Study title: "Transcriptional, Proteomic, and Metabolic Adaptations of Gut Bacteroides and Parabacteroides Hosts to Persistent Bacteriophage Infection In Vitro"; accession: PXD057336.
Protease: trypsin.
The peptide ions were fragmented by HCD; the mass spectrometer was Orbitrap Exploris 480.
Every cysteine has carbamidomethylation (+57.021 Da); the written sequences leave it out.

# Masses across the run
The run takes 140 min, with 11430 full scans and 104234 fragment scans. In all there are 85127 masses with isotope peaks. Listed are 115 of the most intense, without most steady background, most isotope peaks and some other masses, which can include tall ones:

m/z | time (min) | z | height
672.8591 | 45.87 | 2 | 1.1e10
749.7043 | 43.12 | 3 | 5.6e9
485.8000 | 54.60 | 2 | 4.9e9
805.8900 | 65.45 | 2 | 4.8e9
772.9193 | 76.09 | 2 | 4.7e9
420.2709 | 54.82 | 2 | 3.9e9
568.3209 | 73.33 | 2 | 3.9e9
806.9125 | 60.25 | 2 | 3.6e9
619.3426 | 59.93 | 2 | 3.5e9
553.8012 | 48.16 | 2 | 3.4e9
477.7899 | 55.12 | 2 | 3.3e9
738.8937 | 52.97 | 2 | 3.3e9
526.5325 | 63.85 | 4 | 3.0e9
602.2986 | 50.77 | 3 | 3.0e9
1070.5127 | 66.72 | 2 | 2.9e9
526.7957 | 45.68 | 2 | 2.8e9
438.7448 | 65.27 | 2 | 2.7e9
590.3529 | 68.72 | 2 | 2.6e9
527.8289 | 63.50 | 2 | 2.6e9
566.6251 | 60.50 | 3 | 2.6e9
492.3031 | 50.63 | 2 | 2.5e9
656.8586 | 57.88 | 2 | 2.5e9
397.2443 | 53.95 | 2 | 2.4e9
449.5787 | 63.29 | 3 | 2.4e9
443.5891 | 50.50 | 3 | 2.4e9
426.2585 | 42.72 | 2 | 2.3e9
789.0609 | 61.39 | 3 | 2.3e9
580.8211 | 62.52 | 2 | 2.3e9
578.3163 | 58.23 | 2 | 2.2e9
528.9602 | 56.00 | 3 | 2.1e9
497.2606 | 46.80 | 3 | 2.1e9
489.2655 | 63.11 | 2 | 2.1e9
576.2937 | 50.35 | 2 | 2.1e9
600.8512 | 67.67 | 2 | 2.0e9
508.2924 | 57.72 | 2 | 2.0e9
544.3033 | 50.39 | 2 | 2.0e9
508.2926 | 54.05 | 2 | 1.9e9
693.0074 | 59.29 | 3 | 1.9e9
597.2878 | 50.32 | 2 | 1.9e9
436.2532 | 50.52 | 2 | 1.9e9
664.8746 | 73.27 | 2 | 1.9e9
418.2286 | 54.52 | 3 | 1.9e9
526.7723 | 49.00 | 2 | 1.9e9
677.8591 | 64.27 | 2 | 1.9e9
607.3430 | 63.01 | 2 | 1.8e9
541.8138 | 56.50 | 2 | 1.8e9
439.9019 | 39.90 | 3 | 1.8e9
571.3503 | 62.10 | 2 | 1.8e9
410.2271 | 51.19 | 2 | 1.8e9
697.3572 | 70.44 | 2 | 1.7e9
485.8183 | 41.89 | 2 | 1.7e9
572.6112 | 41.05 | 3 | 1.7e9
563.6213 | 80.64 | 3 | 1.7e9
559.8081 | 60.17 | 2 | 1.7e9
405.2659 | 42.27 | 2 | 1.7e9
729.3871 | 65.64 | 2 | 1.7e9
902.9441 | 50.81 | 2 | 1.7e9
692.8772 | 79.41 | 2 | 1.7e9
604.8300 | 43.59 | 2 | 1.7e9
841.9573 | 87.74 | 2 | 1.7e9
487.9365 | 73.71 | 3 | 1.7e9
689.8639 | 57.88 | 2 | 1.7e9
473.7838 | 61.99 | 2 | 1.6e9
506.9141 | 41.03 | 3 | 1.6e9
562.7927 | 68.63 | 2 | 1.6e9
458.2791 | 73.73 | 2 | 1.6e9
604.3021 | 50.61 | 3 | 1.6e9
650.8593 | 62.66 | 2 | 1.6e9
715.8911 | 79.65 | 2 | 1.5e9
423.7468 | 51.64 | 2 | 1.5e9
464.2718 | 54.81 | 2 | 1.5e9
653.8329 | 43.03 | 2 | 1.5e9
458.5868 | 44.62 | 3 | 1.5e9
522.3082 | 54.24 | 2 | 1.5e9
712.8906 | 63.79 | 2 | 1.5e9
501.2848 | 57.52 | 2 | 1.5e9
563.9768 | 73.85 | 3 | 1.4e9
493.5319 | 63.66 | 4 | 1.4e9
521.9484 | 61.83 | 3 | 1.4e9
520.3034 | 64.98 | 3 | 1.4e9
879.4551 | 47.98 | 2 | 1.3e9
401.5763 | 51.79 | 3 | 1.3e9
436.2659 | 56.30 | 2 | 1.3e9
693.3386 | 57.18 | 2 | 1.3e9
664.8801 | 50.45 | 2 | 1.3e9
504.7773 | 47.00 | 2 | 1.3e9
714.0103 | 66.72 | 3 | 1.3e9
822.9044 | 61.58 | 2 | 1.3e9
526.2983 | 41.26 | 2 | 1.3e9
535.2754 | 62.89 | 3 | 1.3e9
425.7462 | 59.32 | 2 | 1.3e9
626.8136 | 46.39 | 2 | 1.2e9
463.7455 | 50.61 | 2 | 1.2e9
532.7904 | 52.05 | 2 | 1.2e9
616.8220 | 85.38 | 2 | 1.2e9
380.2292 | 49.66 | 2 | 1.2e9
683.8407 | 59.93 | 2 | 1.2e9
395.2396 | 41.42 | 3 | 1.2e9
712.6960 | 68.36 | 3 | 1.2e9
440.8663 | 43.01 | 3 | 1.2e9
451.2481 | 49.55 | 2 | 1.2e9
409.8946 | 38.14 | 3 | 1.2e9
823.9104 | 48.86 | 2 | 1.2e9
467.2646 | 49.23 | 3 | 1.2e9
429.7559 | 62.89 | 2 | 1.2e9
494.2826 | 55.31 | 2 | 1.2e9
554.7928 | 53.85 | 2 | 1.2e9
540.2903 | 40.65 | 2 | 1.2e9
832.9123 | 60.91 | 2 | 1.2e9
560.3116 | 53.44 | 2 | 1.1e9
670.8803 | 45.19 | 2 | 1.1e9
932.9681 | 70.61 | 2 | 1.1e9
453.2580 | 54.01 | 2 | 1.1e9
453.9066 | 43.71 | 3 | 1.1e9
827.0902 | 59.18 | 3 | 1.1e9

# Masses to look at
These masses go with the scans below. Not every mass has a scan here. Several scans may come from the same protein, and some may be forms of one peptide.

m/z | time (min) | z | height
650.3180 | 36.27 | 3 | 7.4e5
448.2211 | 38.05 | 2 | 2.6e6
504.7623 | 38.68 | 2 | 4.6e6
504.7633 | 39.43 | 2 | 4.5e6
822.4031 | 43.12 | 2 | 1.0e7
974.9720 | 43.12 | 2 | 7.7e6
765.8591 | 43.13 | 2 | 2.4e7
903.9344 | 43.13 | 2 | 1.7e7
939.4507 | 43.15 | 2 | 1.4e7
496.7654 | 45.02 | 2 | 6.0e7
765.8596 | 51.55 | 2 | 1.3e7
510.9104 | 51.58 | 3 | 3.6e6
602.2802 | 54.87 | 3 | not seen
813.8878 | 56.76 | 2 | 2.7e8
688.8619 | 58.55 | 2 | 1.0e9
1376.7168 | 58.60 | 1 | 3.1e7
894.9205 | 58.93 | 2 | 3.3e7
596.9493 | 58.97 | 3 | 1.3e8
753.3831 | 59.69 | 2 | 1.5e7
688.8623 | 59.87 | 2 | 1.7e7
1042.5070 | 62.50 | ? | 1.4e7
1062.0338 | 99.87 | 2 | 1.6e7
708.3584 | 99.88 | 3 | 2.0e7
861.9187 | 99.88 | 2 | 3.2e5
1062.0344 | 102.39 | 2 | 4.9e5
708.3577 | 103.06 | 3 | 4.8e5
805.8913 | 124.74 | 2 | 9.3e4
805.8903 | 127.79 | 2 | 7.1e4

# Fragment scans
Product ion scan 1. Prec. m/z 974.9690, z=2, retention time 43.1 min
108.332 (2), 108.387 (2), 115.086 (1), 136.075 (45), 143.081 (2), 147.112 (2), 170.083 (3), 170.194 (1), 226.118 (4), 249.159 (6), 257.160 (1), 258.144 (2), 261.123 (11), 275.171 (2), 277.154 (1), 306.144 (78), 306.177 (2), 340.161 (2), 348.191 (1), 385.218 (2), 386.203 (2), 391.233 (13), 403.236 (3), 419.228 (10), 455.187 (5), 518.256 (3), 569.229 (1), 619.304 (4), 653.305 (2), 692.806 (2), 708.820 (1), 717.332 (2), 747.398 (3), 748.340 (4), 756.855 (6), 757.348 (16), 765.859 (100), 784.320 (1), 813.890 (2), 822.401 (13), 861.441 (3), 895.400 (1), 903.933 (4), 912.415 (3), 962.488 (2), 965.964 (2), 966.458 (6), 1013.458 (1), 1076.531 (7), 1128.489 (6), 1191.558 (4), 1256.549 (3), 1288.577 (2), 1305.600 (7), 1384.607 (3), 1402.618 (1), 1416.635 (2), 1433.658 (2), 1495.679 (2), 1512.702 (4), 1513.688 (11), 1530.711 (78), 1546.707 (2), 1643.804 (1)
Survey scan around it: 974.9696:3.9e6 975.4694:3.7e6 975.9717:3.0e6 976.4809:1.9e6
Possible peptides: {"AAYIPQNDNTNKTDQQK": "99%"}
Source protein: Cell surface protein (DWX27_23740, A0AAQ0LIL2, Bacteroides intestinalis)
Peak labels: 147.112 y1, 275.171 y2, 518.256 y4, 619.304 y5, 747.398 y6, 861.441 y7, 962.488 y8, 1076.531 y9, 1191.558 y10, 1305.600 y11, 653.305 y11++, 1433.658 y12, 717.332 y12++, 1530.711 y13, 765.859 y13++, 1643.804 y14, 822.401 y14++, 903.933 y15++, 143.081 b2, 306.144 b3, 419.228 b4, 1546.707 b14, 257.160 y2-H2O, 258.144 y2-NH3, 385.218 y3-H2O, 386.203 y3-NH3, 1288.577 y11-NH3, 1416.635 y12-NH3, 708.820 y12-NH3++, 1512.702 y13-H2O, 1513.688 y13-NH3, 756.855 y13-H2O++, 757.348 y13-NH3++, 813.890 y14-NH3++, 115.086 a2, 391.233 a4, 965.964 p-H2O++, 966.458 p-NH3++, 226.118 internal PQ, 249.159 internal YI-CO, 277.154 internal YI, 340.161 internal PQN, 348.191 internal AYI, 455.187 internal PQND, 569.229 internal PQNDN, 136.075 immonium Y

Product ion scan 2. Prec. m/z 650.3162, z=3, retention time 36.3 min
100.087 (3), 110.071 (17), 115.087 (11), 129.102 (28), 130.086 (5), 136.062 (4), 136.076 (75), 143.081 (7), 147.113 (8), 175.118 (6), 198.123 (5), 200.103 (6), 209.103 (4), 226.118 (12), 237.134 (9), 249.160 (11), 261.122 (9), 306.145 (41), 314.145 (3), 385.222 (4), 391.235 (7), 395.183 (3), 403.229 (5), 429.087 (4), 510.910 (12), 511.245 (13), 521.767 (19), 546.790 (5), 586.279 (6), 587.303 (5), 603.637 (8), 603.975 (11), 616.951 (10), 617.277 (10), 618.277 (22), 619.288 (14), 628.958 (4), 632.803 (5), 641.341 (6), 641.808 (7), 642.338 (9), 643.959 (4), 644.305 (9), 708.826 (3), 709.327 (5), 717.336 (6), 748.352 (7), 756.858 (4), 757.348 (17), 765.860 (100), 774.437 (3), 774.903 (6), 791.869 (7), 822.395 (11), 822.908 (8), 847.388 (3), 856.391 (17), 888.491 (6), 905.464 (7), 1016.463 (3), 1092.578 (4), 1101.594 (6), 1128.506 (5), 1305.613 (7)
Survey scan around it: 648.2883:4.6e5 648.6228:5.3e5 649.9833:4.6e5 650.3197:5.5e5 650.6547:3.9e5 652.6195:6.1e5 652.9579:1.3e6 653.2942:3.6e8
The same neutral mass as scan 1, in a different charge state, but 7 min earlier. The peaks in common include scan 1's b2, b3, y1, y11, y12++, y13++ and y14++.
Possible peptides: {"AAYIPQNDNTNKTDQQK": "90%"}
Source protein: Cell surface protein (DWX27_23740, A0AAQ0LIL2, Bacteroides intestinalis)
Peak labels: 147.113 y1, 403.229 y3, 1305.613 y11, 717.336 y12++, 765.860 y13++, 822.395 y14++, 143.081 b2, 306.145 b3, 129.102 y1-H2O, 130.086 y1-NH3, 385.222 y3-H2O, 708.826 y12-NH3++, 756.858 y13-H2O++, 757.348 y13-NH3++, 856.391 b8-NH3, 115.087 a2, 198.123 internal PQ-CO, 226.118 internal PQ, 136.076 immonium Y, 709.327 y12-NH3++ isotope

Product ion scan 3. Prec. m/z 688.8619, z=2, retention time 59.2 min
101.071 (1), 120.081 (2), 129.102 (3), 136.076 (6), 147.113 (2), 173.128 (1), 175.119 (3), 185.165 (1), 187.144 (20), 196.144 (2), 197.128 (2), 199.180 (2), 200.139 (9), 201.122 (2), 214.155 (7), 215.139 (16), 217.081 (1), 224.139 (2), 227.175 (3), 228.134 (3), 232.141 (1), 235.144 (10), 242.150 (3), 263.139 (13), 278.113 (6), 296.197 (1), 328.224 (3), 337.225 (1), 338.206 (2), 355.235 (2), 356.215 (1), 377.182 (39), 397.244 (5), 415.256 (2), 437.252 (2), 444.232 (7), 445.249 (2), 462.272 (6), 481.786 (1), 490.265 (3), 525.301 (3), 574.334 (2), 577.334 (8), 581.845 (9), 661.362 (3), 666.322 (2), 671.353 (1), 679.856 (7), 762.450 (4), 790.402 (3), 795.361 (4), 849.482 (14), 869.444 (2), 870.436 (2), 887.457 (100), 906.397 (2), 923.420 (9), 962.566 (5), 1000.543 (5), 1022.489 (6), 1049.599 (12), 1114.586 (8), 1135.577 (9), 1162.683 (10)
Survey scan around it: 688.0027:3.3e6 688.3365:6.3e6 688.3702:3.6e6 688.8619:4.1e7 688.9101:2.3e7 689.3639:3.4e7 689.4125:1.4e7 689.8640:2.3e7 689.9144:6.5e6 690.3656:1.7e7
Possible peptides: {"VYNIPESATAVGR": "99%"}
Source protein: Cell surface protein (DWX27_23740, A0AAQ0LIL2, Bacteroides intestinalis)
Peak labels: 175.119 y1, 232.141 y2, 574.334 y6, 661.362 y7, 790.402 y8, 887.457 y9, 444.232 y9++, 1000.543 y10, 1114.586 y11, 263.139 b2, 377.182 b3, 490.265 b4, 869.444 y9-H2O, 870.436 y9-NH3, 235.144 a2, 462.272 a4, 679.856 p-H2O++, 200.139 internal NI-CO, 217.081 internal ES, 228.134 internal NI, 278.113 internal YN, 136.076 immonium Y
Another precursor seems to contribute: TILSISGKPGLYK (2+, m/z 688.91): 147.113 y1, 215.139 b2, 328.224 b3, 415.256 b4, 577.334 y5, 762.450 y7, 849.482 y8, 962.566 y9, 1049.599 y10, 1162.683 y11

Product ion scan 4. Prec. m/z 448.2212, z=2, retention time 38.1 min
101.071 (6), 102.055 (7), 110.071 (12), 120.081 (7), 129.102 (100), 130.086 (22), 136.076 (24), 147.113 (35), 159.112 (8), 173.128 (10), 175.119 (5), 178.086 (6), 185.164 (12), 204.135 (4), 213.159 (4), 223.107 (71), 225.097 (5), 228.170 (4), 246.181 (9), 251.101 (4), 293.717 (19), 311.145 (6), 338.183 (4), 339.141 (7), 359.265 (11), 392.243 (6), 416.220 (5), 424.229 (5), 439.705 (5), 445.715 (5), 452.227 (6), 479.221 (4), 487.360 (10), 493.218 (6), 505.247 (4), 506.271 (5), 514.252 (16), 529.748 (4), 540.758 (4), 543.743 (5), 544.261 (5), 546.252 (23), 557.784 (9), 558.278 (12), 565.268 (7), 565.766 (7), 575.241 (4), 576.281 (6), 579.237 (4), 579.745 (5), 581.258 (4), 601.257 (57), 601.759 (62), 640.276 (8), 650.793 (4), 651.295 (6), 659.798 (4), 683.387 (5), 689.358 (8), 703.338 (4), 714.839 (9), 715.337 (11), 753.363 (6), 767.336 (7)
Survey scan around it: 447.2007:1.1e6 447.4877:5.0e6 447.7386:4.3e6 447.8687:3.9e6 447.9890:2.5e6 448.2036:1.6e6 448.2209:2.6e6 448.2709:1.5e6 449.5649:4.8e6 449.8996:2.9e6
Possible peptides: {"KWTM[+15.9949]EGK": "65%"}
Source protein: Cell surface protein (DWX27_23740, A0AAQ0LIL2, Bacteroides intestinalis), if the peptide is right
Peak labels: 147.113 y1, 204.135 y2, 581.258 y5, 767.336 y6, 129.102 y1-H2O, 130.086 y1-NH3, 703.338 y6-CH4SO, 416.220 p-CH4SO++, 439.705 p-NH3++, 102.055 immonium E

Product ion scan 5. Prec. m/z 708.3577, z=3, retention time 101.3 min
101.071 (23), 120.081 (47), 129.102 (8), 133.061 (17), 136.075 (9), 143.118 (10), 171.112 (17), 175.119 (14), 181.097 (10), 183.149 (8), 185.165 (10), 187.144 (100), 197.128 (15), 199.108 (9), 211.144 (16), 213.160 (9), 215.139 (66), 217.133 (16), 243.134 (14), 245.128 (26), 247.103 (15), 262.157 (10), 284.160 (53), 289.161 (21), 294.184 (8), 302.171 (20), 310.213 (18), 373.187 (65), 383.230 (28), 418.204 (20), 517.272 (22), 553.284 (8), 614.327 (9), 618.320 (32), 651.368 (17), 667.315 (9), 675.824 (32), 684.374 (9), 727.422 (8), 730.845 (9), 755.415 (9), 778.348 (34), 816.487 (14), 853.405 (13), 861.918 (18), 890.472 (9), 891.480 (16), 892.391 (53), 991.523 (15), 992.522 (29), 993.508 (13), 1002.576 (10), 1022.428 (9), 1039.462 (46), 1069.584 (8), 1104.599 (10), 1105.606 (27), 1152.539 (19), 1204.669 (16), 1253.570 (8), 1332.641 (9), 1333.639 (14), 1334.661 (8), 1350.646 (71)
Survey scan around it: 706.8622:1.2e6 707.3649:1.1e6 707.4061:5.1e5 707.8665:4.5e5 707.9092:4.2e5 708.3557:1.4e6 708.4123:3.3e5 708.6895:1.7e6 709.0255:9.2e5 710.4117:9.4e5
Possible peptides: {"TLSVPFQPTLFNCTVENR": "99%"}
Source protein: Cell surface protein (DWX27_23740, A0AAQ0LIL2, Bacteroides intestinalis)
Peak labels: 175.119 y1, 289.161 y2, 418.204 y3, 517.272 y4, 618.320 y5, 778.348 y6, 892.391 y7, 1039.462 y8, 1152.539 y9, 1350.646 y11, 675.824 y11++, 861.918 y14++, 215.139 b2, 302.171 b3, 1022.428 y8-NH3, 1332.641 y11-H2O, 667.315 y11-NH3++, 730.845 y12-H2O++, 853.405 y14-NH3++, 197.128 b2-H2O, 284.160 b3-H2O, 383.230 b4-H2O, 187.144 a2, 171.112 internal PT-CO, 181.097 internal PT-H2O, 199.108 internal PT, 217.133 internal PF-CO, 245.128 internal PF, 373.187 internal PFQ, 684.374 internal PFQPTL, 101.071 immonium Q, 120.081 immonium F, 1333.639 y11-H2O isotope
Another precursor seems to contribute: LPVLTYLNPLDR (2+, m/z 707.41): 211.144 b2, 310.213 b3, 614.327 y5, 890.472 y7, 991.523 y8, 1104.599 y9

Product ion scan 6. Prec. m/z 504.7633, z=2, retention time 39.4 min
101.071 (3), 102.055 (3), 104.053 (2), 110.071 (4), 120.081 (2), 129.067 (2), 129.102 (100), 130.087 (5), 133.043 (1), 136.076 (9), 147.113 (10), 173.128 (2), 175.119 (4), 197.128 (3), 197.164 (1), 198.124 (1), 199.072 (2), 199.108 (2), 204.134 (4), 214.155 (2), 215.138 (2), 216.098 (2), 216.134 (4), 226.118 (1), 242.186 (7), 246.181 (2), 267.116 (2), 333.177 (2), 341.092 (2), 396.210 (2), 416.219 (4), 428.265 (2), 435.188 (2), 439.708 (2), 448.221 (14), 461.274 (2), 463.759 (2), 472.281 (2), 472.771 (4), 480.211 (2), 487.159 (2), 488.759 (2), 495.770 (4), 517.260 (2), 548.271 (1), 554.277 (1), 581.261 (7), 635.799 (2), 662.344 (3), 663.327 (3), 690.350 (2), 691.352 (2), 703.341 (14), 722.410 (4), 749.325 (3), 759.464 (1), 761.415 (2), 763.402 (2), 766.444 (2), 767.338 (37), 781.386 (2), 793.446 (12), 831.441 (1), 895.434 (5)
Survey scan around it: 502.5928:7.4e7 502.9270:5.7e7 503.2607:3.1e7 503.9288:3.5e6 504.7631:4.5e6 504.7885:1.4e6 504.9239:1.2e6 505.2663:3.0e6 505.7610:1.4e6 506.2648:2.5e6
Possible peptides: {"IKWTM[+15.9949]EGK": "99%"}
Source protein: Cell surface protein (DWX27_23740, A0AAQ0LIL2, Bacteroides intestinalis)
Peak labels: 147.113 y1, 204.134 y2, 333.177 y3, 480.211 y4, 581.261 y5, 767.338 y6, 895.434 y7, 448.221 y7++, 242.186 b2, 428.265 b3, 129.102 y1-H2O, 130.087 y1-NH3, 517.260 y5-CH4SO, 703.341 y6-CH4SO, 749.325 y6-H2O, 831.441 y7-CH4SO, 416.219 y7-CH4SO++, 439.708 y7-NH3++, 102.055 immonium E, 104.053 immonium M

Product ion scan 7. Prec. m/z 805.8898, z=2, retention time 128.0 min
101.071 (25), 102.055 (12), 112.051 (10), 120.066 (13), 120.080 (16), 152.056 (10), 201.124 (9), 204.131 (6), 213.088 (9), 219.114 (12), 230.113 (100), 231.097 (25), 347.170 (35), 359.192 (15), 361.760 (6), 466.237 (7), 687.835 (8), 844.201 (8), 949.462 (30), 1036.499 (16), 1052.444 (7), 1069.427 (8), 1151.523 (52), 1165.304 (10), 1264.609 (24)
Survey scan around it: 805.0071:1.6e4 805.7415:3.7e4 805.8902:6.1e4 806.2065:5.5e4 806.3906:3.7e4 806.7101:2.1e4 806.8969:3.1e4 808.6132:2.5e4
Possible peptides: {"FAQIDSPESGIMTSK": "90%"}
Source protein: Cell surface protein (DWX27_23740, A0AAQ0LIL2, Bacteroides intestinalis)
Peak labels: 466.237 y4, 949.462 y9, 1036.499 y10, 1151.523 y11, 1264.609 y12, 219.114 b2, 347.170 b3, 687.835 y13-H2O++, 101.071 immonium Q, 102.055 immonium E, 120.080 immonium F

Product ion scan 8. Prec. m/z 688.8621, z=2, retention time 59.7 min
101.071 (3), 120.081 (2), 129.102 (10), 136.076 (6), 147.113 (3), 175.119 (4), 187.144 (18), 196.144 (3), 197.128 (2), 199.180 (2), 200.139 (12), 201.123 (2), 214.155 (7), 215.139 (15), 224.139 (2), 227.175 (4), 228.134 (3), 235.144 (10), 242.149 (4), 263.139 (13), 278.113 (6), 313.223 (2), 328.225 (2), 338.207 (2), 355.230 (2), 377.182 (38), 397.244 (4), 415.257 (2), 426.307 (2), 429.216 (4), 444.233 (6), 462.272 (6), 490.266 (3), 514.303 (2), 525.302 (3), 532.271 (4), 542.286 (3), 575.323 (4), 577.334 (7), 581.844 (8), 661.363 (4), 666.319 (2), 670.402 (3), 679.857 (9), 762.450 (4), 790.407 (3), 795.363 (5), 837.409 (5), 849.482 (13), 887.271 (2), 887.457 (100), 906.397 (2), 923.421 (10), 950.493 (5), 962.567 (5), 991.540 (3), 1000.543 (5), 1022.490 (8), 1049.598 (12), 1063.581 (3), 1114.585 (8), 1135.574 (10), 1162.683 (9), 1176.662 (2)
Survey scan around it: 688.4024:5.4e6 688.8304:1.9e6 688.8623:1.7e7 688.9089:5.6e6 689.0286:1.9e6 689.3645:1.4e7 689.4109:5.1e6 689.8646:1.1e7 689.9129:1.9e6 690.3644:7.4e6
The same precursor as scan 3 and at about the same time. The peaks in common include that scan's b4, y1, y7, y8, y9, y9++, y10 and y11.
Possible peptides: {"VYNIPESATAVGR": "99%"}
Source protein: Cell surface protein (DWX27_23740, A0AAQ0LIL2, Bacteroides intestinalis)
Peak labels: 175.119 y1, 661.363 y7, 790.407 y8, 887.457 y9, 444.233 y9++, 1000.543 y10, 1114.585 y11, 263.139 b2, 377.182 b3, 490.266 b4, 235.144 a2, 462.272 a4, 679.857 p-H2O++, 200.139 internal NI-CO, 228.134 internal NI, 278.113 internal YN, 136.076 immonium Y
Another precursor seems to contribute: TILSISGKPGLYK (2+, m/z 688.91): 147.113 y1, 215.139 b2, 328.225 b3, 415.257 b4, 577.334 y5, 762.450 y7, 849.482 y8, 962.567 y9, 1049.598 y10, 1162.683 y11

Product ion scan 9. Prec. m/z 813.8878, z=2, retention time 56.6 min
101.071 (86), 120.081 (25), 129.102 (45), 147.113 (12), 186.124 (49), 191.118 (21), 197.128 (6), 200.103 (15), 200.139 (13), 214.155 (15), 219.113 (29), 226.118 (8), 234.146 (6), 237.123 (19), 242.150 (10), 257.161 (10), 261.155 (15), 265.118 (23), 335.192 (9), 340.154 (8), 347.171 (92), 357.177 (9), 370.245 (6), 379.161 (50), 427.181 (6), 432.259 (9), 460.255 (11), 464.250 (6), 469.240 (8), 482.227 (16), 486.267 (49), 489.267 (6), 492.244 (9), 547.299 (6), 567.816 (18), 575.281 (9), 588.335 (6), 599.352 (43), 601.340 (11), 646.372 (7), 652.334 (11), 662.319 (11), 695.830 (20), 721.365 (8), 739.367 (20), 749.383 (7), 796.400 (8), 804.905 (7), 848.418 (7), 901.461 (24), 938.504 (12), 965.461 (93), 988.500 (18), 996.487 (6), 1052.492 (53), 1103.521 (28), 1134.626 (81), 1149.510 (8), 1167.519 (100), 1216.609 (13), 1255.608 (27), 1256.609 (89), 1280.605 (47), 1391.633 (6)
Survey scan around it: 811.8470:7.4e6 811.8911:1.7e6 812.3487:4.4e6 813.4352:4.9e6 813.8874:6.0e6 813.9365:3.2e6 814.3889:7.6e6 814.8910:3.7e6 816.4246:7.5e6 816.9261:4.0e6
Compared with scan 7, this peptide measures about 16.00 Da heavier. The peaks in common include scan 7's b2 and b3. Moved by the same mass: that scan's y4 to 482.227, y9 to 965.461, y10 to 1052.492, y11 to 1167.519, y12 to 1280.605.
Possible peptides: {"FAQIDSPESGIM[+15.9949]TSK": "99%"}
Source protein: Cell surface protein (DWX27_23740, A0AAQ0LIL2, Bacteroides intestinalis)
Peak labels: 147.113 y1, 234.146 y2, 335.192 y3, 482.227 y4, 652.334 y6, 739.367 y7, 965.461 y9, 1052.492 y10, 1167.519 y11, 1280.605 y12, 219.113 b2, 347.171 b3, 460.255 b4, 575.281 b5, 662.319 b6, 129.102 y1-H2O, 901.461 y9-CH4SO, 988.500 y10-CH4SO, 1103.521 y11-CH4SO, 1149.510 y11-H2O, 1216.609 y12-CH4SO, 1391.633 y13-NH3, 695.830 y13-H2O++, 191.118 a2, 432.259 a4, 200.103 internal AQ, 214.155 internal QI-CO, 242.150 internal QI, 357.177 internal QID, 101.071 immonium Q, 120.081 immonium F
Another precursor seems to contribute: TYNLPVGGHVVVENK (2+, m/z 813.44): 261.155 y2, 265.118 b2, 379.161 b3, 489.267 y4, 492.244 b4, 588.335 y5, 938.504 y9, 1134.626 y11

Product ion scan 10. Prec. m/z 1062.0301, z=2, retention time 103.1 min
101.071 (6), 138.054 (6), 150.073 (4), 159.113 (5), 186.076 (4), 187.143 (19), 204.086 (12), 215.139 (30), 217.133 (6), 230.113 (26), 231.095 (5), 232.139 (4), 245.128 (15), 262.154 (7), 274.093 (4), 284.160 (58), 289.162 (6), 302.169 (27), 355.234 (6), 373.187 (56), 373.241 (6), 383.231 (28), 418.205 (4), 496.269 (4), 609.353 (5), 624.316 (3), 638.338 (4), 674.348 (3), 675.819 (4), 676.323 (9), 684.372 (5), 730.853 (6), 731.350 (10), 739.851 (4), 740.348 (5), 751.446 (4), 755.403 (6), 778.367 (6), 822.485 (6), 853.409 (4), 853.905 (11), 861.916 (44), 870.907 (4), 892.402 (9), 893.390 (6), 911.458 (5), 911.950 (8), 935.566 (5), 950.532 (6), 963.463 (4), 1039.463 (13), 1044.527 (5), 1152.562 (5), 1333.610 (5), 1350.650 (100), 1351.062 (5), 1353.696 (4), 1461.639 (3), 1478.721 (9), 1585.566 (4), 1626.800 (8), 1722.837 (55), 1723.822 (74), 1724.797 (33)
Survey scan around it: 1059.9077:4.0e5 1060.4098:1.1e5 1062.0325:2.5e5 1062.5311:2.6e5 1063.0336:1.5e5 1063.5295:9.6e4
Same neutral mass as scan 5, in a different charge state, but 2 min later. The peaks in common include scan 5's y2, y3, y7, y8, y9, y11, y11++ and y14++.
Possible peptides: {"TLSVPFQPTLFNCTVENR": "99%"}
Source protein: Cell surface protein (DWX27_23740, A0AAQ0LIL2, Bacteroides intestinalis)
Peak labels: 289.162 y2, 418.205 y3, 892.402 y7, 1039.463 y8, 1152.562 y9, 1350.650 y11, 675.819 y11++, 1478.721 y12, 739.851 y12++, 1722.837 y14, 861.916 y14++, 911.458 y15++, 215.139 b2, 302.169 b3, 1333.610 y11-NH3, 730.853 y12-H2O++, 731.350 y12-NH3++, 853.409 y14-NH3++, 284.160 b3-H2O, 383.231 b4-H2O, 755.403 b7-H2O, 187.143 a2, 217.133 internal PF-CO, 245.128 internal PF, 373.187 internal PFQ, 684.372 internal PFQPTL, 101.071 immonium Q, 740.348 y12++ isotope

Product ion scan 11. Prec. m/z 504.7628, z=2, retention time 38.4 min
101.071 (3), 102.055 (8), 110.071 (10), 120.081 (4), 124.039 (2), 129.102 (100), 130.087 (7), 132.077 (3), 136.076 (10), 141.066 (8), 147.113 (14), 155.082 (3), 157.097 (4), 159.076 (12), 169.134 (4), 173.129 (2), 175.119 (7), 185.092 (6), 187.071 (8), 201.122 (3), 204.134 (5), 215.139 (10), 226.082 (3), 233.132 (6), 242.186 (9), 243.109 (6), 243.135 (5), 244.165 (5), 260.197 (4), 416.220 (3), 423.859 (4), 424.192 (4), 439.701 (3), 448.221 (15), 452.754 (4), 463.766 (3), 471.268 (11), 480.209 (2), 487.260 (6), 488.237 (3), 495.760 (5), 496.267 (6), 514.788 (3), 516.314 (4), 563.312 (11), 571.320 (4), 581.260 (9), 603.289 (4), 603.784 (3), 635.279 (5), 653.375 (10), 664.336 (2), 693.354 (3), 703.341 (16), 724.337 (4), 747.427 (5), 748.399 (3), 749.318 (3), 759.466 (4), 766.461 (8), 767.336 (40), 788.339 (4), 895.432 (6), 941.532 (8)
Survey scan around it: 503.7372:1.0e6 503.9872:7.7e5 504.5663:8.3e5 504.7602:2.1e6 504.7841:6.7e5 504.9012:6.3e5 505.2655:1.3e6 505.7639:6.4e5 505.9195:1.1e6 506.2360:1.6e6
The same precursor as scan 6. Recurring here: scan 6's b2, y1, y2, y4, y5, y6, y7 and y7++.
Possible peptides: {"IKWTM[+15.9949]EGK": "99%"}
Source protein: Cell surface protein (DWX27_23740, A0AAQ0LIL2, Bacteroides intestinalis)
Peak labels: 147.113 y1, 204.134 y2, 480.209 y4, 581.260 y5, 767.336 y6, 895.432 y7, 448.221 y7++, 242.186 b2, 129.102 y1-H2O, 130.087 y1-NH3, 703.341 y6-CH4SO, 416.220 y7-CH4SO++, 495.760 p-H2O++, 102.055 immonium E

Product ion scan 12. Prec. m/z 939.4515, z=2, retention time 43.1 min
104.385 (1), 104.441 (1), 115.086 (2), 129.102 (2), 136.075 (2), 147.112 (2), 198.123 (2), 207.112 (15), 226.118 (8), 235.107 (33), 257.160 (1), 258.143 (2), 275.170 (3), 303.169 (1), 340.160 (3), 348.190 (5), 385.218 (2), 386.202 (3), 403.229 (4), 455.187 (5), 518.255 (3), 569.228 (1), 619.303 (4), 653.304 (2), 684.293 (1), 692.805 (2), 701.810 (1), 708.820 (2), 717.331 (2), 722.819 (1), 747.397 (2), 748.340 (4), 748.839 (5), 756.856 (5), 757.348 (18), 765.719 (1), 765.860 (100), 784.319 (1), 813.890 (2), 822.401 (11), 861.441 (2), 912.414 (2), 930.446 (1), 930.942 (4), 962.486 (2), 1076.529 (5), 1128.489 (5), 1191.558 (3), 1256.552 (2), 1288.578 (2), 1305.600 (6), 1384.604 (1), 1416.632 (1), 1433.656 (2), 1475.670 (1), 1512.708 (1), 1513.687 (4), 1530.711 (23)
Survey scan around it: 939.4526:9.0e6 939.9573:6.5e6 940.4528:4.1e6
Relative to scan 1, this peptide measures about 71.04 Da lighter. The two peak together, so the shorter may have broken off the longer in the ion source. Shared peaks include that scan's y10, y11, y11++, y12, y12++, y13, y13++ and y14++. Moved by the same mass: scan 1's b3 to 235.107 (b2 here), b4 to 348.190 (b3 here), b14 to 1475.670 (b13 here).
Possible peptides: {"AYIPQNDNTNKTDQQK": "99%"}
Source protein: Cell surface protein (DWX27_23740, A0AAQ0LIL2, Bacteroides intestinalis)
Peak labels: 147.112 y1, 275.170 y2, 403.229 y3, 518.255 y4, 619.303 y5, 747.397 y6, 861.441 y7, 962.486 y8, 1076.529 y9, 1191.558 y10, 1305.600 y11, 653.304 y11++, 1433.656 y12, 717.331 y12++, 1530.711 y13, 765.860 y13++, 822.401 y14++, 235.107 b2, 348.190 b3, 1475.670 b13, 129.102 y1-H2O, 257.160 y2-H2O, 258.143 y2-NH3, 385.218 y3-H2O, 386.202 y3-NH3, 1288.578 y11-NH3, 1416.632 y12-NH3, 708.820 y12-NH3++, 1512.708 y13-H2O, 1513.687 y13-NH3, 756.856 y13-H2O++, 757.348 y13-NH3++, 813.890 y14-NH3++, 207.112 a2, 930.446 p-H2O++, 930.942 p-NH3++, 198.123 internal PQ-CO, 226.118 internal PQ, 340.160 internal PQN, 455.187 internal PQND, 569.228 internal PQNDN, 136.075 immonium Y

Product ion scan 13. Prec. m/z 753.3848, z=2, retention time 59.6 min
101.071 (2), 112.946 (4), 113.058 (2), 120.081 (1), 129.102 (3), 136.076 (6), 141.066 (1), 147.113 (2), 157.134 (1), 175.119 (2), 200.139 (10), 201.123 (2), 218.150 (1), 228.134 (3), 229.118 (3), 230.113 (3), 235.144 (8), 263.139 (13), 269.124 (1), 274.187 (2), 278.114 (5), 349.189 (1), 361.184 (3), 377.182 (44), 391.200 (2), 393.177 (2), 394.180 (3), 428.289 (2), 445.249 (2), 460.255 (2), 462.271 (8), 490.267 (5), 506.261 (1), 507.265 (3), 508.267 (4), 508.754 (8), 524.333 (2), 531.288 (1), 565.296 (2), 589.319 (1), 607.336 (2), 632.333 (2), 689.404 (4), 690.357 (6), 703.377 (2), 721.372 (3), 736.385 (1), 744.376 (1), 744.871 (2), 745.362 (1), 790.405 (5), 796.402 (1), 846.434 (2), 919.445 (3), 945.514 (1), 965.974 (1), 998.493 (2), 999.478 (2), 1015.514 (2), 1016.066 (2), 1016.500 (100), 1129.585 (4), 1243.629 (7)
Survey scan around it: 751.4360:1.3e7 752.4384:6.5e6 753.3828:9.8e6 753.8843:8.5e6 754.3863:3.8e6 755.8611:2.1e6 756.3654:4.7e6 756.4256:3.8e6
Compared with scan 8, this peptide measures about 129.05 Da heavier. Shared peaks include scan 8's b2, b3 and b4. Shifted by that mass, divided by the ion's charge: that scan's y7 to 790.405 (y8 here), y8 to 919.445 (y9 here), y9 to 1016.500 (y10 here), y9++ to 508.754 (y10++ here), y10 to 1129.585 (y11 here).
Possible peptides: {"VYNIPESATAVGRE": "99%"}
Source protein: Cell surface protein (DWX27_23740, A0AAQ0LIL2, Bacteroides intestinalis)
Peak labels: 361.184 y3, 460.255 y4, 531.288 y5, 632.333 y6, 703.377 y7, 790.405 y8, 919.445 y9, 1016.500 y10, 508.754 y10++, 1129.585 y11, 565.296 y11++, 1243.629 y12, 263.139 b2, 377.182 b3, 490.267 b4, 998.493 y10-H2O, 999.478 y10-NH3, 235.144 a2, 349.189 a3, 462.271 a4, 744.376 p-H2O++, 744.871 p-NH3++, 200.139 internal NI-CO, 228.134 internal NI, 278.114 internal YN, 391.200 internal YNI, 136.076 immonium Y

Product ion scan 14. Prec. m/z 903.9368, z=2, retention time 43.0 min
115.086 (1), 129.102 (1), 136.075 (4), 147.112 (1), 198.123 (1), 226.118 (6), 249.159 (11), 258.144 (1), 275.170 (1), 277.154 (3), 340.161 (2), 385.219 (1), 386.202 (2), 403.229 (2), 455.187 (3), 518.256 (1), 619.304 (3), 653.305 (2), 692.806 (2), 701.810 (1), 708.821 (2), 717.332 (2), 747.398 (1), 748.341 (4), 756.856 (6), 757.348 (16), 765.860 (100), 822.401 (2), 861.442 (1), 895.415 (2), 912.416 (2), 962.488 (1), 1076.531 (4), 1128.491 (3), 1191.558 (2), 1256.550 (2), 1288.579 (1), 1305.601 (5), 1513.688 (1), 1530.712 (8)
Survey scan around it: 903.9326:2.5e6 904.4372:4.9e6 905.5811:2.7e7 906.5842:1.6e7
Compared with scan 12, the neutral mass is about 71.03 Da lighter. The two peak together, so the shorter may have broken off the longer in the ion source. The peaks in common include that scan's y9, y10, y11, y11++, y12++, y13, y13++ and y14++. Shifted by that mass: that scan's b3 to 277.154 (b2 here).
Possible peptides: {"YIPQNDNTNKTDQQK": "99%"}
Source protein: Cell surface protein (DWX27_23740, A0AAQ0LIL2, Bacteroides intestinalis)
Peak labels: 147.112 y1, 275.170 y2, 403.229 y3, 518.256 y4, 619.304 y5, 747.398 y6, 861.442 y7, 962.488 y8, 1076.531 y9, 1191.558 y10, 1305.601 y11, 653.305 y11++, 717.332 y12++, 1530.712 y13, 765.860 y13++, 822.401 y14++, 277.154 b2, 129.102 y1-H2O, 258.144 y2-NH3, 385.219 y3-H2O, 386.202 y3-NH3, 1288.579 y11-NH3, 708.821 y12-NH3++, 1513.688 y13-NH3, 756.856 y13-H2O++, 757.348 y13-NH3++, 249.159 a2, 895.415 p-NH3++, 198.123 internal PQ-CO, 226.118 internal PQ, 340.161 internal PQN, 455.187 internal PQND, 136.075 immonium Y

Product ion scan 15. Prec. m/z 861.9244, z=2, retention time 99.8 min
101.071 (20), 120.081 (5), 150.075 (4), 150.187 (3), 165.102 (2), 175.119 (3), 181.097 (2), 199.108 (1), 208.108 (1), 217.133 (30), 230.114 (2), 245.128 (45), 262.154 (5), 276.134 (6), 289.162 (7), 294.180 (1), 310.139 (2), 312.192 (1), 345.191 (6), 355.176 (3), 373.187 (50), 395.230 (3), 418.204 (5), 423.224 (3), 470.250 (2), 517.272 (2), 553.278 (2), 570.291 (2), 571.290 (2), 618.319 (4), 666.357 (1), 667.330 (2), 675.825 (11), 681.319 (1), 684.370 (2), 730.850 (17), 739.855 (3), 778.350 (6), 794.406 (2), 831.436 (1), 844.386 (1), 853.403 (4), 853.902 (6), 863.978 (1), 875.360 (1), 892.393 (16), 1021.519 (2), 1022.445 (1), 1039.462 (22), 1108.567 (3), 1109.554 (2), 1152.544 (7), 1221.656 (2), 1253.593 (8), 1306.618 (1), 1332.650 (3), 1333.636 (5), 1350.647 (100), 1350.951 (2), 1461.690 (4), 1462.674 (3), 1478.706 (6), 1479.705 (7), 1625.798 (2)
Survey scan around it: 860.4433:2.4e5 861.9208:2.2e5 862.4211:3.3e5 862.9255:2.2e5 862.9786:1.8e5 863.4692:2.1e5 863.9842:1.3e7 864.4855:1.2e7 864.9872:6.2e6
Compared with scan 10, this peptide measures about 400.21 Da lighter. Shared peaks include scan 10's y3, y7, y8, y9, y11, y11++, y12 and y12++.
Possible peptides: {"PFQPTLFNCTVENR": "90%"}
Source protein: Cell surface protein (DWX27_23740, A0AAQ0LIL2, Bacteroides intestinalis)
Peak labels: 175.119 y1, 289.162 y2, 418.204 y3, 517.272 y4, 618.319 y5, 778.350 y6, 892.393 y7, 1039.462 y8, 1152.544 y9, 1253.593 y10, 1350.647 y11, 675.825 y11++, 1478.706 y12, 739.855 y12++, 245.128 b2, 373.187 b3, 571.290 b5, 684.370 b6, 831.436 b7, 875.360 y7-NH3, 1461.690 y12-NH3, 730.850 y12-H2O++, 355.176 b3-H2O, 553.278 b5-H2O, 666.357 b6-H2O, 217.133 a2, 345.191 a3, 853.403 p-NH3++, 181.097 internal PT-H2O, 199.108 internal PT, 276.134 internal FQ, 294.180 internal PTL-H2O, 312.192 internal PTL, 101.071 immonium Q, 120.081 immonium F, 853.902 p-NH3++ isotope, 1479.705 y12 isotope

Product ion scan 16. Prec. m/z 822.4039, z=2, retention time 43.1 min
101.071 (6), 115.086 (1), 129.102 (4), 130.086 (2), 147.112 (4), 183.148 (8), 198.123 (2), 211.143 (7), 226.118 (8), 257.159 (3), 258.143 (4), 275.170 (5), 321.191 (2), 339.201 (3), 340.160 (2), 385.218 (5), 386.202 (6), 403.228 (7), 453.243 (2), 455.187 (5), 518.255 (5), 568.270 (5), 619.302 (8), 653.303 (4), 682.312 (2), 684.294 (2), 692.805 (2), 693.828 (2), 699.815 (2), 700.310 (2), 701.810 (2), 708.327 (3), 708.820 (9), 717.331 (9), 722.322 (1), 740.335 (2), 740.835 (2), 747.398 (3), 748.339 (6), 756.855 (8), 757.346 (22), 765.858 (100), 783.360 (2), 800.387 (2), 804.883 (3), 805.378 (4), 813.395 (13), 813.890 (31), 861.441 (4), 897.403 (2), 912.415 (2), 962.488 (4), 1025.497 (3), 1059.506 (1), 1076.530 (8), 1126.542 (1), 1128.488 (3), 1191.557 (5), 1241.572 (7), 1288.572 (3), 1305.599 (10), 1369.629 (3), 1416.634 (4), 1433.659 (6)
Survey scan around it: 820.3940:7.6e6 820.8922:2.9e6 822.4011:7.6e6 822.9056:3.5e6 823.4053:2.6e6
Relative to scan 14, this peptide measures about 163.07 Da lighter. The two peak together, so the shorter may have broken off the longer in the ion source. Shared peaks include that scan's y7, y8, y9, y10, y11, y11++, y12++ and y13++.
Possible peptides: {"IPQNDNTNKTDQQK": "99%"}
Source protein: Cell surface protein (DWX27_23740, A0AAQ0LIL2, Bacteroides intestinalis)
Peak labels: 147.112 y1, 275.170 y2, 403.228 y3, 518.255 y4, 619.302 y5, 747.398 y6, 861.441 y7, 962.488 y8, 1076.530 y9, 1191.557 y10, 1305.599 y11, 653.303 y11++, 1433.659 y12, 717.331 y12++, 765.858 y13++, 211.143 b2, 339.201 b3, 453.243 b4, 568.270 b5, 682.312 b6, 783.360 b7, 897.403 b8, 1025.497 b9, 1126.542 b10, 1241.572 b11, 1369.629 b12, 129.102 y1-H2O, 130.086 y1-NH3, 257.159 y2-H2O, 258.143 y2-NH3, 385.218 y3-H2O, 386.202 y3-NH3, 1059.506 y9-NH3, 1288.572 y11-NH3, 1416.634 y12-NH3, 708.327 y12-H2O++, 708.820 y12-NH3++, 756.855 y13-H2O++, 757.346 y13-NH3++, 321.191 b3-H2O, 740.335 b13-H2O++, 740.835 b13-NH3++, 183.148 a2, 813.395 p-H2O++, 813.890 p-NH3++, 198.123 internal PQ-CO, 226.118 internal PQ, 340.160 internal PQN, 455.187 internal PQND, 101.071 immonium Q

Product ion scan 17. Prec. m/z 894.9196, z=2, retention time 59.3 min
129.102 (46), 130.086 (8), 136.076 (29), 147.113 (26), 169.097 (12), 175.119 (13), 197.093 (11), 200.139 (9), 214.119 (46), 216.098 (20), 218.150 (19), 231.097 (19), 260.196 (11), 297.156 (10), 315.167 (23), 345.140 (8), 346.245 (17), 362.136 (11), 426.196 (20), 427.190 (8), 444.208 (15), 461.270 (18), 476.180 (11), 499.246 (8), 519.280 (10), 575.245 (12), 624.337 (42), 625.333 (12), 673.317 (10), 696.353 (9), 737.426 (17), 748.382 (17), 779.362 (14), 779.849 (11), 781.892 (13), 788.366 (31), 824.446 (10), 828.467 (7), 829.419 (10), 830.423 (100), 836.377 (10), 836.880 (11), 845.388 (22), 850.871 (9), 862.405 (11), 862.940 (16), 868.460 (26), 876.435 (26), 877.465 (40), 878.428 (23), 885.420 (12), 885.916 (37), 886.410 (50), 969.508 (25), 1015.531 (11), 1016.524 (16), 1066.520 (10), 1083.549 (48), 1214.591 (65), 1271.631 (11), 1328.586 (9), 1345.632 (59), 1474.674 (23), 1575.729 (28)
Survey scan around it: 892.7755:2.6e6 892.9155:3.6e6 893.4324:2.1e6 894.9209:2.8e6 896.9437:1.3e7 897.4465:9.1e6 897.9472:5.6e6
Possible peptides: {"VNTEMMNTMIYDKAK": "99%"}
Source protein: Cell surface protein (DWX27_23740, A0AAQ0LIL2, Bacteroides intestinalis)
Peak labels: 147.113 y1, 218.150 y2, 346.245 y3, 461.270 y4, 624.337 y5, 737.426 y6, 868.460 y7, 969.508 y8, 1083.549 y9, 1214.591 y10, 1345.632 y11, 673.317 y11++, 1474.674 y12, 1575.729 y13, 788.366 y13++, 845.388 y14++, 214.119 b2, 315.167 b3, 444.208 b4, 575.245 b5, 129.102 y1-H2O, 130.086 y1-NH3, 200.139 y2-H2O, 1066.520 y9-NH3, 779.362 y13-H2O++, 779.849 y13-NH3++, 836.377 y14-H2O++, 836.880 y14-NH3++, 197.093 b2-NH3, 297.156 b3-H2O, 426.196 b4-H2O, 885.916 p-H2O++, 886.410 p-NH3++, 216.098 internal NT, 231.097 internal TE, 345.140 internal NTE, 362.136 internal TEM, 476.180 internal NTEM, 136.076 immonium Y

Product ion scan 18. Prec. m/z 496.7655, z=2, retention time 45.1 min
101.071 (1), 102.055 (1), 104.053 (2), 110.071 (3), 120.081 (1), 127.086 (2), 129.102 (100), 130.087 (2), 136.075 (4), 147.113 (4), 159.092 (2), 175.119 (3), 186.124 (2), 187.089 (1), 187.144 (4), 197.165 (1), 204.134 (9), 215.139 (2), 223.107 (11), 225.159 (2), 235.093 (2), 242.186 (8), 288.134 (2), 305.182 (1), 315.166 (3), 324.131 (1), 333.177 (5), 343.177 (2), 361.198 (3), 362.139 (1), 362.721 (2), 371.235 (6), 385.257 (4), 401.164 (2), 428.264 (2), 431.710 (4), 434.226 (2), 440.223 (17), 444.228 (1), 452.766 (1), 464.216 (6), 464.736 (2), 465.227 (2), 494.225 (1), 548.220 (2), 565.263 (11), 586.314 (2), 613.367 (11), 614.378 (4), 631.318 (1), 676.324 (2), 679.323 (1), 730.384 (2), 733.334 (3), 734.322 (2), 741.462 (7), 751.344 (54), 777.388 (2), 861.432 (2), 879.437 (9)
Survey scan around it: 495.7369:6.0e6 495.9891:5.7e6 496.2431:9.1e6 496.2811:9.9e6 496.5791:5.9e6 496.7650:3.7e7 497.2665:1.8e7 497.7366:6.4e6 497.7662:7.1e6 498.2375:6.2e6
Against scan 11, the neutral mass is about 15.99 Da lighter. The peaks in common include scan 11's b2, y1 and y2. Shifted by that mass, divided by the ion's charge: scan 11's y4 to 464.216, y5 to 565.263, y6 to 751.344, y7 to 879.437, y7++ to 440.223.
Possible peptides: {"IKWTMEGK": "99%"}
Source protein: Cell surface protein (DWX27_23740, A0AAQ0LIL2, Bacteroides intestinalis)
Peak labels: 147.113 y1, 204.134 y2, 333.177 y3, 464.216 y4, 565.263 y5, 751.344 y6, 879.437 y7, 440.223 y7++, 242.186 b2, 428.264 b3, 129.102 y1-H2O, 130.087 y1-NH3, 186.124 y2-H2O, 315.166 y3-H2O, 733.334 y6-H2O, 734.322 y6-NH3, 861.432 y7-H2O, 431.710 y7-NH3++, 225.159 b2-NH3, 288.134 internal WT, 362.139 internal TME, 548.220 internal WTME, 102.055 immonium E, 104.053 immonium M, 159.092 immonium W
Another precursor seems to contribute: SYKDLPLR (2+, m/z 496.28): 175.119 y1, 385.257 y3, 494.225 b4, 613.367 y5, 741.462 y6

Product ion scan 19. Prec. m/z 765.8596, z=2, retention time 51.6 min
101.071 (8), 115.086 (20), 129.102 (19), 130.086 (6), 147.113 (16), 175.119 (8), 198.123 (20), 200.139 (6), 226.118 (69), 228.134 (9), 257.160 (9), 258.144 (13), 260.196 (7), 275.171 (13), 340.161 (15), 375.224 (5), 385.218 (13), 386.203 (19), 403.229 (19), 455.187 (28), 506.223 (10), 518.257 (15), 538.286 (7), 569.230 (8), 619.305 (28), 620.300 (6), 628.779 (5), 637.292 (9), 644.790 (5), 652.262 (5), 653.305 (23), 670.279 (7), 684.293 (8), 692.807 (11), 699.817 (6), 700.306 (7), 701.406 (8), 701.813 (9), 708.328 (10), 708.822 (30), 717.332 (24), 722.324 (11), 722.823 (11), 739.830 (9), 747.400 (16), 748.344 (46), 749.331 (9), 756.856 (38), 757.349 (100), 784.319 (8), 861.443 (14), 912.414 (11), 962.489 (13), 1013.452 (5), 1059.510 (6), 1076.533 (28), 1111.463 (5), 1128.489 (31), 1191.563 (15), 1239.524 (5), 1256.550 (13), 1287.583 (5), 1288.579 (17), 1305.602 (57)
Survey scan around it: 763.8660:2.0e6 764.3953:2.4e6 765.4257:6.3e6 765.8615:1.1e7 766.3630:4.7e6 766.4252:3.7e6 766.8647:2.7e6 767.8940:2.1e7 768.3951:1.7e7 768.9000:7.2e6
Against scan 16, the neutral mass is about 113.09 Da lighter. Recurring here: that scan's y6, y7, y8, y9, y10, y11, y11++ and y12++. Moved by the same mass: that scan's b3 to 226.118 (b2 here), b4 to 340.161 (b3 here), b5 to 455.187 (b4 here), b6 to 569.230 (b5 here), b7 to 670.279 (b6 here).
Possible peptides: {"PQNDNTNKTDQQK": "99%"}
Source protein: Cell surface protein (DWX27_23740, A0AAQ0LIL2, Bacteroides intestinalis)
Peak labels: 147.113 y1, 275.171 y2, 403.229 y3, 518.257 y4, 619.305 y5, 747.400 y6, 861.443 y7, 962.489 y8, 1076.533 y9, 1191.563 y10, 1305.602 y11, 653.305 y11++, 717.332 y12++, 226.118 b2, 340.161 b3, 455.187 b4, 569.230 b5, 670.279 b6, 784.319 b7, 912.414 b8, 1128.489 b10, 1256.550 b11, 628.779 b11++, 692.807 b12++, 129.102 y1-H2O, 130.086 y1-NH3, 257.160 y2-H2O, 258.144 y2-NH3, 385.218 y3-H2O, 386.203 y3-NH3, 1059.510 y9-NH3, 1287.583 y11-H2O, 1288.579 y11-NH3, 644.790 y11-NH3++, 708.328 y12-H2O++, 708.822 y12-NH3++, 652.262 b6-H2O, 1111.463 b10-NH3, 1239.524 b11-NH3, 684.293 b12-NH3++, 198.123 a2, 756.856 p-H2O++, 757.349 p-NH3++, 101.071 immonium Q

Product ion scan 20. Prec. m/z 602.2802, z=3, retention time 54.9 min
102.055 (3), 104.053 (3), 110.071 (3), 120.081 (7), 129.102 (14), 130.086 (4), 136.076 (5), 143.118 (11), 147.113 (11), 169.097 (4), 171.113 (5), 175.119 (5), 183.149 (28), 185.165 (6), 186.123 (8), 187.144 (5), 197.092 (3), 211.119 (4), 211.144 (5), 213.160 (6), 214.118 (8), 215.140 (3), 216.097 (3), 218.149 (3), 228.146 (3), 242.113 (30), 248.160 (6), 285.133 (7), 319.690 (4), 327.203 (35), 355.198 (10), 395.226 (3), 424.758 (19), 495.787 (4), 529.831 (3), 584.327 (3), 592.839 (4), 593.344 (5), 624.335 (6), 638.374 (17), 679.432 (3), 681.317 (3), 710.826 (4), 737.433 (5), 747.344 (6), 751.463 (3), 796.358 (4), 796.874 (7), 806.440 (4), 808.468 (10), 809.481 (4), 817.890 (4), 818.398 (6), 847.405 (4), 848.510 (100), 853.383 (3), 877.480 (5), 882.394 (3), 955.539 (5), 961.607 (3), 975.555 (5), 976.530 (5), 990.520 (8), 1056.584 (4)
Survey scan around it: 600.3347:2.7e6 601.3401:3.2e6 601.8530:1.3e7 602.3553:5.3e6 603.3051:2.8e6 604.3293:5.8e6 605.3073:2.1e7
Possible peptides: {"VNTEMM[+15.9949]NTMIYDKAK": "30%", "VNTEMMNTM[+15.9949]IYDKAK": "30%", "VNTEM[+15.9949]MNTMIYDKAK": "25%"}
Localization is not certain.
Source protein: Cell surface protein (DWX27_23740, A0AAQ0LIL2, Bacteroides intestinalis)
Peak labels (best match): 147.113 y1, 218.149 y2, 624.335 y5, 681.317 y11++, 796.358 y13++, 853.383 y14++, 214.118 b2, 129.102 y1-H2O, 130.086 y1-NH3, 197.092 b2-NH3, 186.123 a2, 102.055 immonium E, 104.053 immonium M, 136.076 immonium Y

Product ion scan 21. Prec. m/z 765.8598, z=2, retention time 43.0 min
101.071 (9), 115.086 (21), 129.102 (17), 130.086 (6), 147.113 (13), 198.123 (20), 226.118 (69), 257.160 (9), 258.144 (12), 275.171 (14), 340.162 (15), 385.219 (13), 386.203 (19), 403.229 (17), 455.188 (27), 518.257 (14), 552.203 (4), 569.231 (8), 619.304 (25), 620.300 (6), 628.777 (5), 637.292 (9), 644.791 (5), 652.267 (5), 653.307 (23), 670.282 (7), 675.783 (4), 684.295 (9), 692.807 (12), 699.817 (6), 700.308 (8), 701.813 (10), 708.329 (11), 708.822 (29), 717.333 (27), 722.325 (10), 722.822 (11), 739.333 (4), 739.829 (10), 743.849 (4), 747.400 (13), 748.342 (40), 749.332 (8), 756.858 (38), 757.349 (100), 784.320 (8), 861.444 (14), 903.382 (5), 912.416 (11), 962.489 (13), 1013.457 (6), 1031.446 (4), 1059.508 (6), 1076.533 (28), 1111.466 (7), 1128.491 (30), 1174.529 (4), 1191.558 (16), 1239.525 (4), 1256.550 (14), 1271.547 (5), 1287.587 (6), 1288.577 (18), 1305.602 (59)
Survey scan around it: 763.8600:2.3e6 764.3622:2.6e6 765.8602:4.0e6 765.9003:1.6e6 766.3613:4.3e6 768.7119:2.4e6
Same precursor as scan 19, but 9 min earlier. Recurring here: scan 19's y6, y7, y8, y9, y10, y11, y11++ and y12++.
Possible peptides: {"PQNDNTNKTDQQK": "99%"}
Source protein: Cell surface protein (DWX27_23740, A0AAQ0LIL2, Bacteroides intestinalis)
Peak labels: 147.113 y1, 275.171 y2, 403.229 y3, 518.257 y4, 619.304 y5, 747.400 y6, 861.444 y7, 962.489 y8, 1076.533 y9, 1191.558 y10, 1305.602 y11, 653.307 y11++, 717.333 y12++, 226.118 b2, 340.162 b3, 455.188 b4, 569.231 b5, 670.282 b6, 784.320 b7, 912.416 b8, 1013.457 b9, 1128.491 b10, 1256.550 b11, 628.777 b11++, 692.807 b12++, 129.102 y1-H2O, 130.086 y1-NH3, 257.160 y2-H2O, 258.144 y2-NH3, 385.219 y3-H2O, 386.203 y3-NH3, 1059.508 y9-NH3, 1174.529 y10-NH3, 1287.587 y11-H2O, 1288.577 y11-NH3, 644.791 y11-NH3++, 708.329 y12-H2O++, 708.822 y12-NH3++, 552.203 b5-NH3, 652.267 b6-H2O, 1111.466 b10-NH3, 1239.525 b11-NH3, 684.295 b12-NH3++, 198.123 a2, 756.858 p-H2O++, 757.349 p-NH3++, 101.071 immonium Q

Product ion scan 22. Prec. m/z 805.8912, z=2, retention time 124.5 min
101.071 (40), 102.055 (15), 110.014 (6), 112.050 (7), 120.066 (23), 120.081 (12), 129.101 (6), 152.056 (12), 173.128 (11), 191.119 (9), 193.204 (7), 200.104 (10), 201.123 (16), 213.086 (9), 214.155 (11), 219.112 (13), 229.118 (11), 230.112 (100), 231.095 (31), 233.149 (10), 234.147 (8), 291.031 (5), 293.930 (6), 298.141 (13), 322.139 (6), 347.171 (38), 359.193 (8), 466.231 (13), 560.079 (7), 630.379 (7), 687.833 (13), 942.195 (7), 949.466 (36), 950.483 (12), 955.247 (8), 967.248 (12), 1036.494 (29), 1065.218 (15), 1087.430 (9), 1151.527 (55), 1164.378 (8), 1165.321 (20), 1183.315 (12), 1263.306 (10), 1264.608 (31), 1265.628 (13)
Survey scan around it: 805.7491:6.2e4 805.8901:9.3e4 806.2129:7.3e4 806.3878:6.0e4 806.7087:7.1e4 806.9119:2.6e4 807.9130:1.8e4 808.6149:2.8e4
The same precursor as scan 7, but 3 min earlier. Recurring here: that scan's b2, b3, y4, y9, y10, y11 and y12.
Possible peptides: {"FAQIDSPESGIMTSK": "99%"}
Source protein: Cell surface protein (DWX27_23740, A0AAQ0LIL2, Bacteroides intestinalis)
Peak labels: 234.147 y2, 466.231 y4, 949.466 y9, 1036.494 y10, 1151.527 y11, 1264.608 y12, 219.112 b2, 347.171 b3, 129.101 y1-H2O, 687.833 y13-H2O++, 191.119 a2, 101.071 immonium Q, 102.055 immonium E, 120.081 immonium F

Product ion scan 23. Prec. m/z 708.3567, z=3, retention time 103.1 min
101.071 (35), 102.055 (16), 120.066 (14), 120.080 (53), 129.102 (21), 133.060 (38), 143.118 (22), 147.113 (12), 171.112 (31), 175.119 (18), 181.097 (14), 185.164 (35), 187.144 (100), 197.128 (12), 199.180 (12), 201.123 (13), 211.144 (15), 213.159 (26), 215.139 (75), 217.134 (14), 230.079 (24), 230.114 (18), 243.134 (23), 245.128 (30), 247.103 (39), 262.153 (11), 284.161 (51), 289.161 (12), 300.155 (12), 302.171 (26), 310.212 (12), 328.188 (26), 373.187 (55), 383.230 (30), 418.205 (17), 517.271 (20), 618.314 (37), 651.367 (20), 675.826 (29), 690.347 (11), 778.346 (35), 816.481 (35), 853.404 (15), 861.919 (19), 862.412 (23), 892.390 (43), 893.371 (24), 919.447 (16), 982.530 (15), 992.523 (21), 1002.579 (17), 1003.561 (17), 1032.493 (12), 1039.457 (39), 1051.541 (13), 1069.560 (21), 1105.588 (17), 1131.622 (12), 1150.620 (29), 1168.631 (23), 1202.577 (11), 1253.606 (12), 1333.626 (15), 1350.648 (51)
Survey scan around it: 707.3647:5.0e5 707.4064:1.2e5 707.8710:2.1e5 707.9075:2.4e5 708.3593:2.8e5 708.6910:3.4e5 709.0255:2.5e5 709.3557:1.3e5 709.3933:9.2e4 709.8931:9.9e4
The same neutral mass as scan 10, in a different charge state and at about the same time. The peaks in common include scan 10's b3, y2, y3, y7, y8, y11, y11++ and y14++.
Possible peptides: {"TLSVPFQPTLFNCTVENR": "99%"}
Source protein: Cell surface protein (DWX27_23740, A0AAQ0LIL2, Bacteroides intestinalis)
Peak labels: 175.119 y1, 289.161 y2, 418.205 y3, 517.271 y4, 618.314 y5, 778.346 y6, 892.390 y7, 1039.457 y8, 1253.606 y10, 1350.648 y11, 675.826 y11++, 861.919 y14++, 215.139 b2, 302.171 b3, 1333.626 y11-NH3, 853.404 y14-NH3++, 197.128 b2-H2O, 284.161 b3-H2O, 383.230 b4-H2O, 187.144 a2, 201.123 internal LS, 217.134 internal PF-CO, 245.128 internal PF, 373.187 internal PFQ, 101.071 immonium Q, 102.055 immonium E, 120.080 immonium F

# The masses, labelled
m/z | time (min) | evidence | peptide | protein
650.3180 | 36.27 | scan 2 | AAYIPQNDNTNKTDQQK | Cell surface protein (A0AAQ0LIL2)
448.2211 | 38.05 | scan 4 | KWTM[+15.9949]EGK (uncertain) | Cell surface protein (A0AAQ0LIL2), if the peptide is right
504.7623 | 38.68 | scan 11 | IKWTM[+15.9949]EGK | Cell surface protein (A0AAQ0LIL2)
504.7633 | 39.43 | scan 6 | IKWTM[+15.9949]EGK | Cell surface protein (A0AAQ0LIL2)
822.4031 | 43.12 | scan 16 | IPQNDNTNKTDQQK | Cell surface protein (A0AAQ0LIL2)
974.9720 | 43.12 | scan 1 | AAYIPQNDNTNKTDQQK | Cell surface protein (A0AAQ0LIL2)
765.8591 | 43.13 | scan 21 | PQNDNTNKTDQQK | Cell surface protein (A0AAQ0LIL2)
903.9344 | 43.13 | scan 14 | YIPQNDNTNKTDQQK | Cell surface protein (A0AAQ0LIL2)
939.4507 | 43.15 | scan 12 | AYIPQNDNTNKTDQQK | Cell surface protein (A0AAQ0LIL2)
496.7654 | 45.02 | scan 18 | IKWTMEGK | Cell surface protein (A0AAQ0LIL2)
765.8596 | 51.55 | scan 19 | PQNDNTNKTDQQK | Cell surface protein (A0AAQ0LIL2)
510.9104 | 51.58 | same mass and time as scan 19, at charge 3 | PQNDNTNKTDQQK | Cell surface protein (A0AAQ0LIL2)
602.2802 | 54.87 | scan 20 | VNTEMM[+15.9949]NTMIYDKAK (site uncertain) | Cell surface protein (A0AAQ0LIL2)
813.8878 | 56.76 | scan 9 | FAQIDSPESGIM[+15.9949]TSK | Cell surface protein (A0AAQ0LIL2)
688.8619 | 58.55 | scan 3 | VYNIPESATAVGR | Cell surface protein (A0AAQ0LIL2)
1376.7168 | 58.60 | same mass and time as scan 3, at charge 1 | VYNIPESATAVGR | Cell surface protein (A0AAQ0LIL2)
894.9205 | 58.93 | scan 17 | VNTEMMNTMIYDKAK | Cell surface protein (A0AAQ0LIL2)
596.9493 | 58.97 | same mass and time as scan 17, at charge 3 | VNTEMMNTMIYDKAK | Cell surface protein (A0AAQ0LIL2)
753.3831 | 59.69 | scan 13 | VYNIPESATAVGRE | Cell surface protein (A0AAQ0LIL2)
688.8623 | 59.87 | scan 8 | VYNIPESATAVGR | Cell surface protein (A0AAQ0LIL2)
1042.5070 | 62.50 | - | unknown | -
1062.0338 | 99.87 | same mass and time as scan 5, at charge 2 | TLSVPFQPTLFNCTVENR | Cell surface protein (A0AAQ0LIL2)
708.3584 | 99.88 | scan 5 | TLSVPFQPTLFNCTVENR | Cell surface protein (A0AAQ0LIL2)
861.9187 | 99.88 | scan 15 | PFQPTLFNCTVENR | Cell surface protein (A0AAQ0LIL2)
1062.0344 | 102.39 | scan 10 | TLSVPFQPTLFNCTVENR | Cell surface protein (A0AAQ0LIL2)
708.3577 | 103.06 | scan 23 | TLSVPFQPTLFNCTVENR | Cell surface protein (A0AAQ0LIL2)
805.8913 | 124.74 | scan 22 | FAQIDSPESGIMTSK | Cell surface protein (A0AAQ0LIL2)
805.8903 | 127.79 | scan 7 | FAQIDSPESGIMTSK | Cell surface protein (A0AAQ0LIL2)

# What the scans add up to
- Scans 1, 2, 3, 5, 6, 7, 8, 9, 10, 11, 12, 13, 14, 15, 16, 17, 18, 19, 20, 21, 22 and 23: 12 peptides of Cell surface protein (DWX27_23740, A0AAQ0LIL2, Bacteroides intestinalis). These scans cover residues 457-502 and 526-566 of its 1050 residues. Scan 4 may belong here too.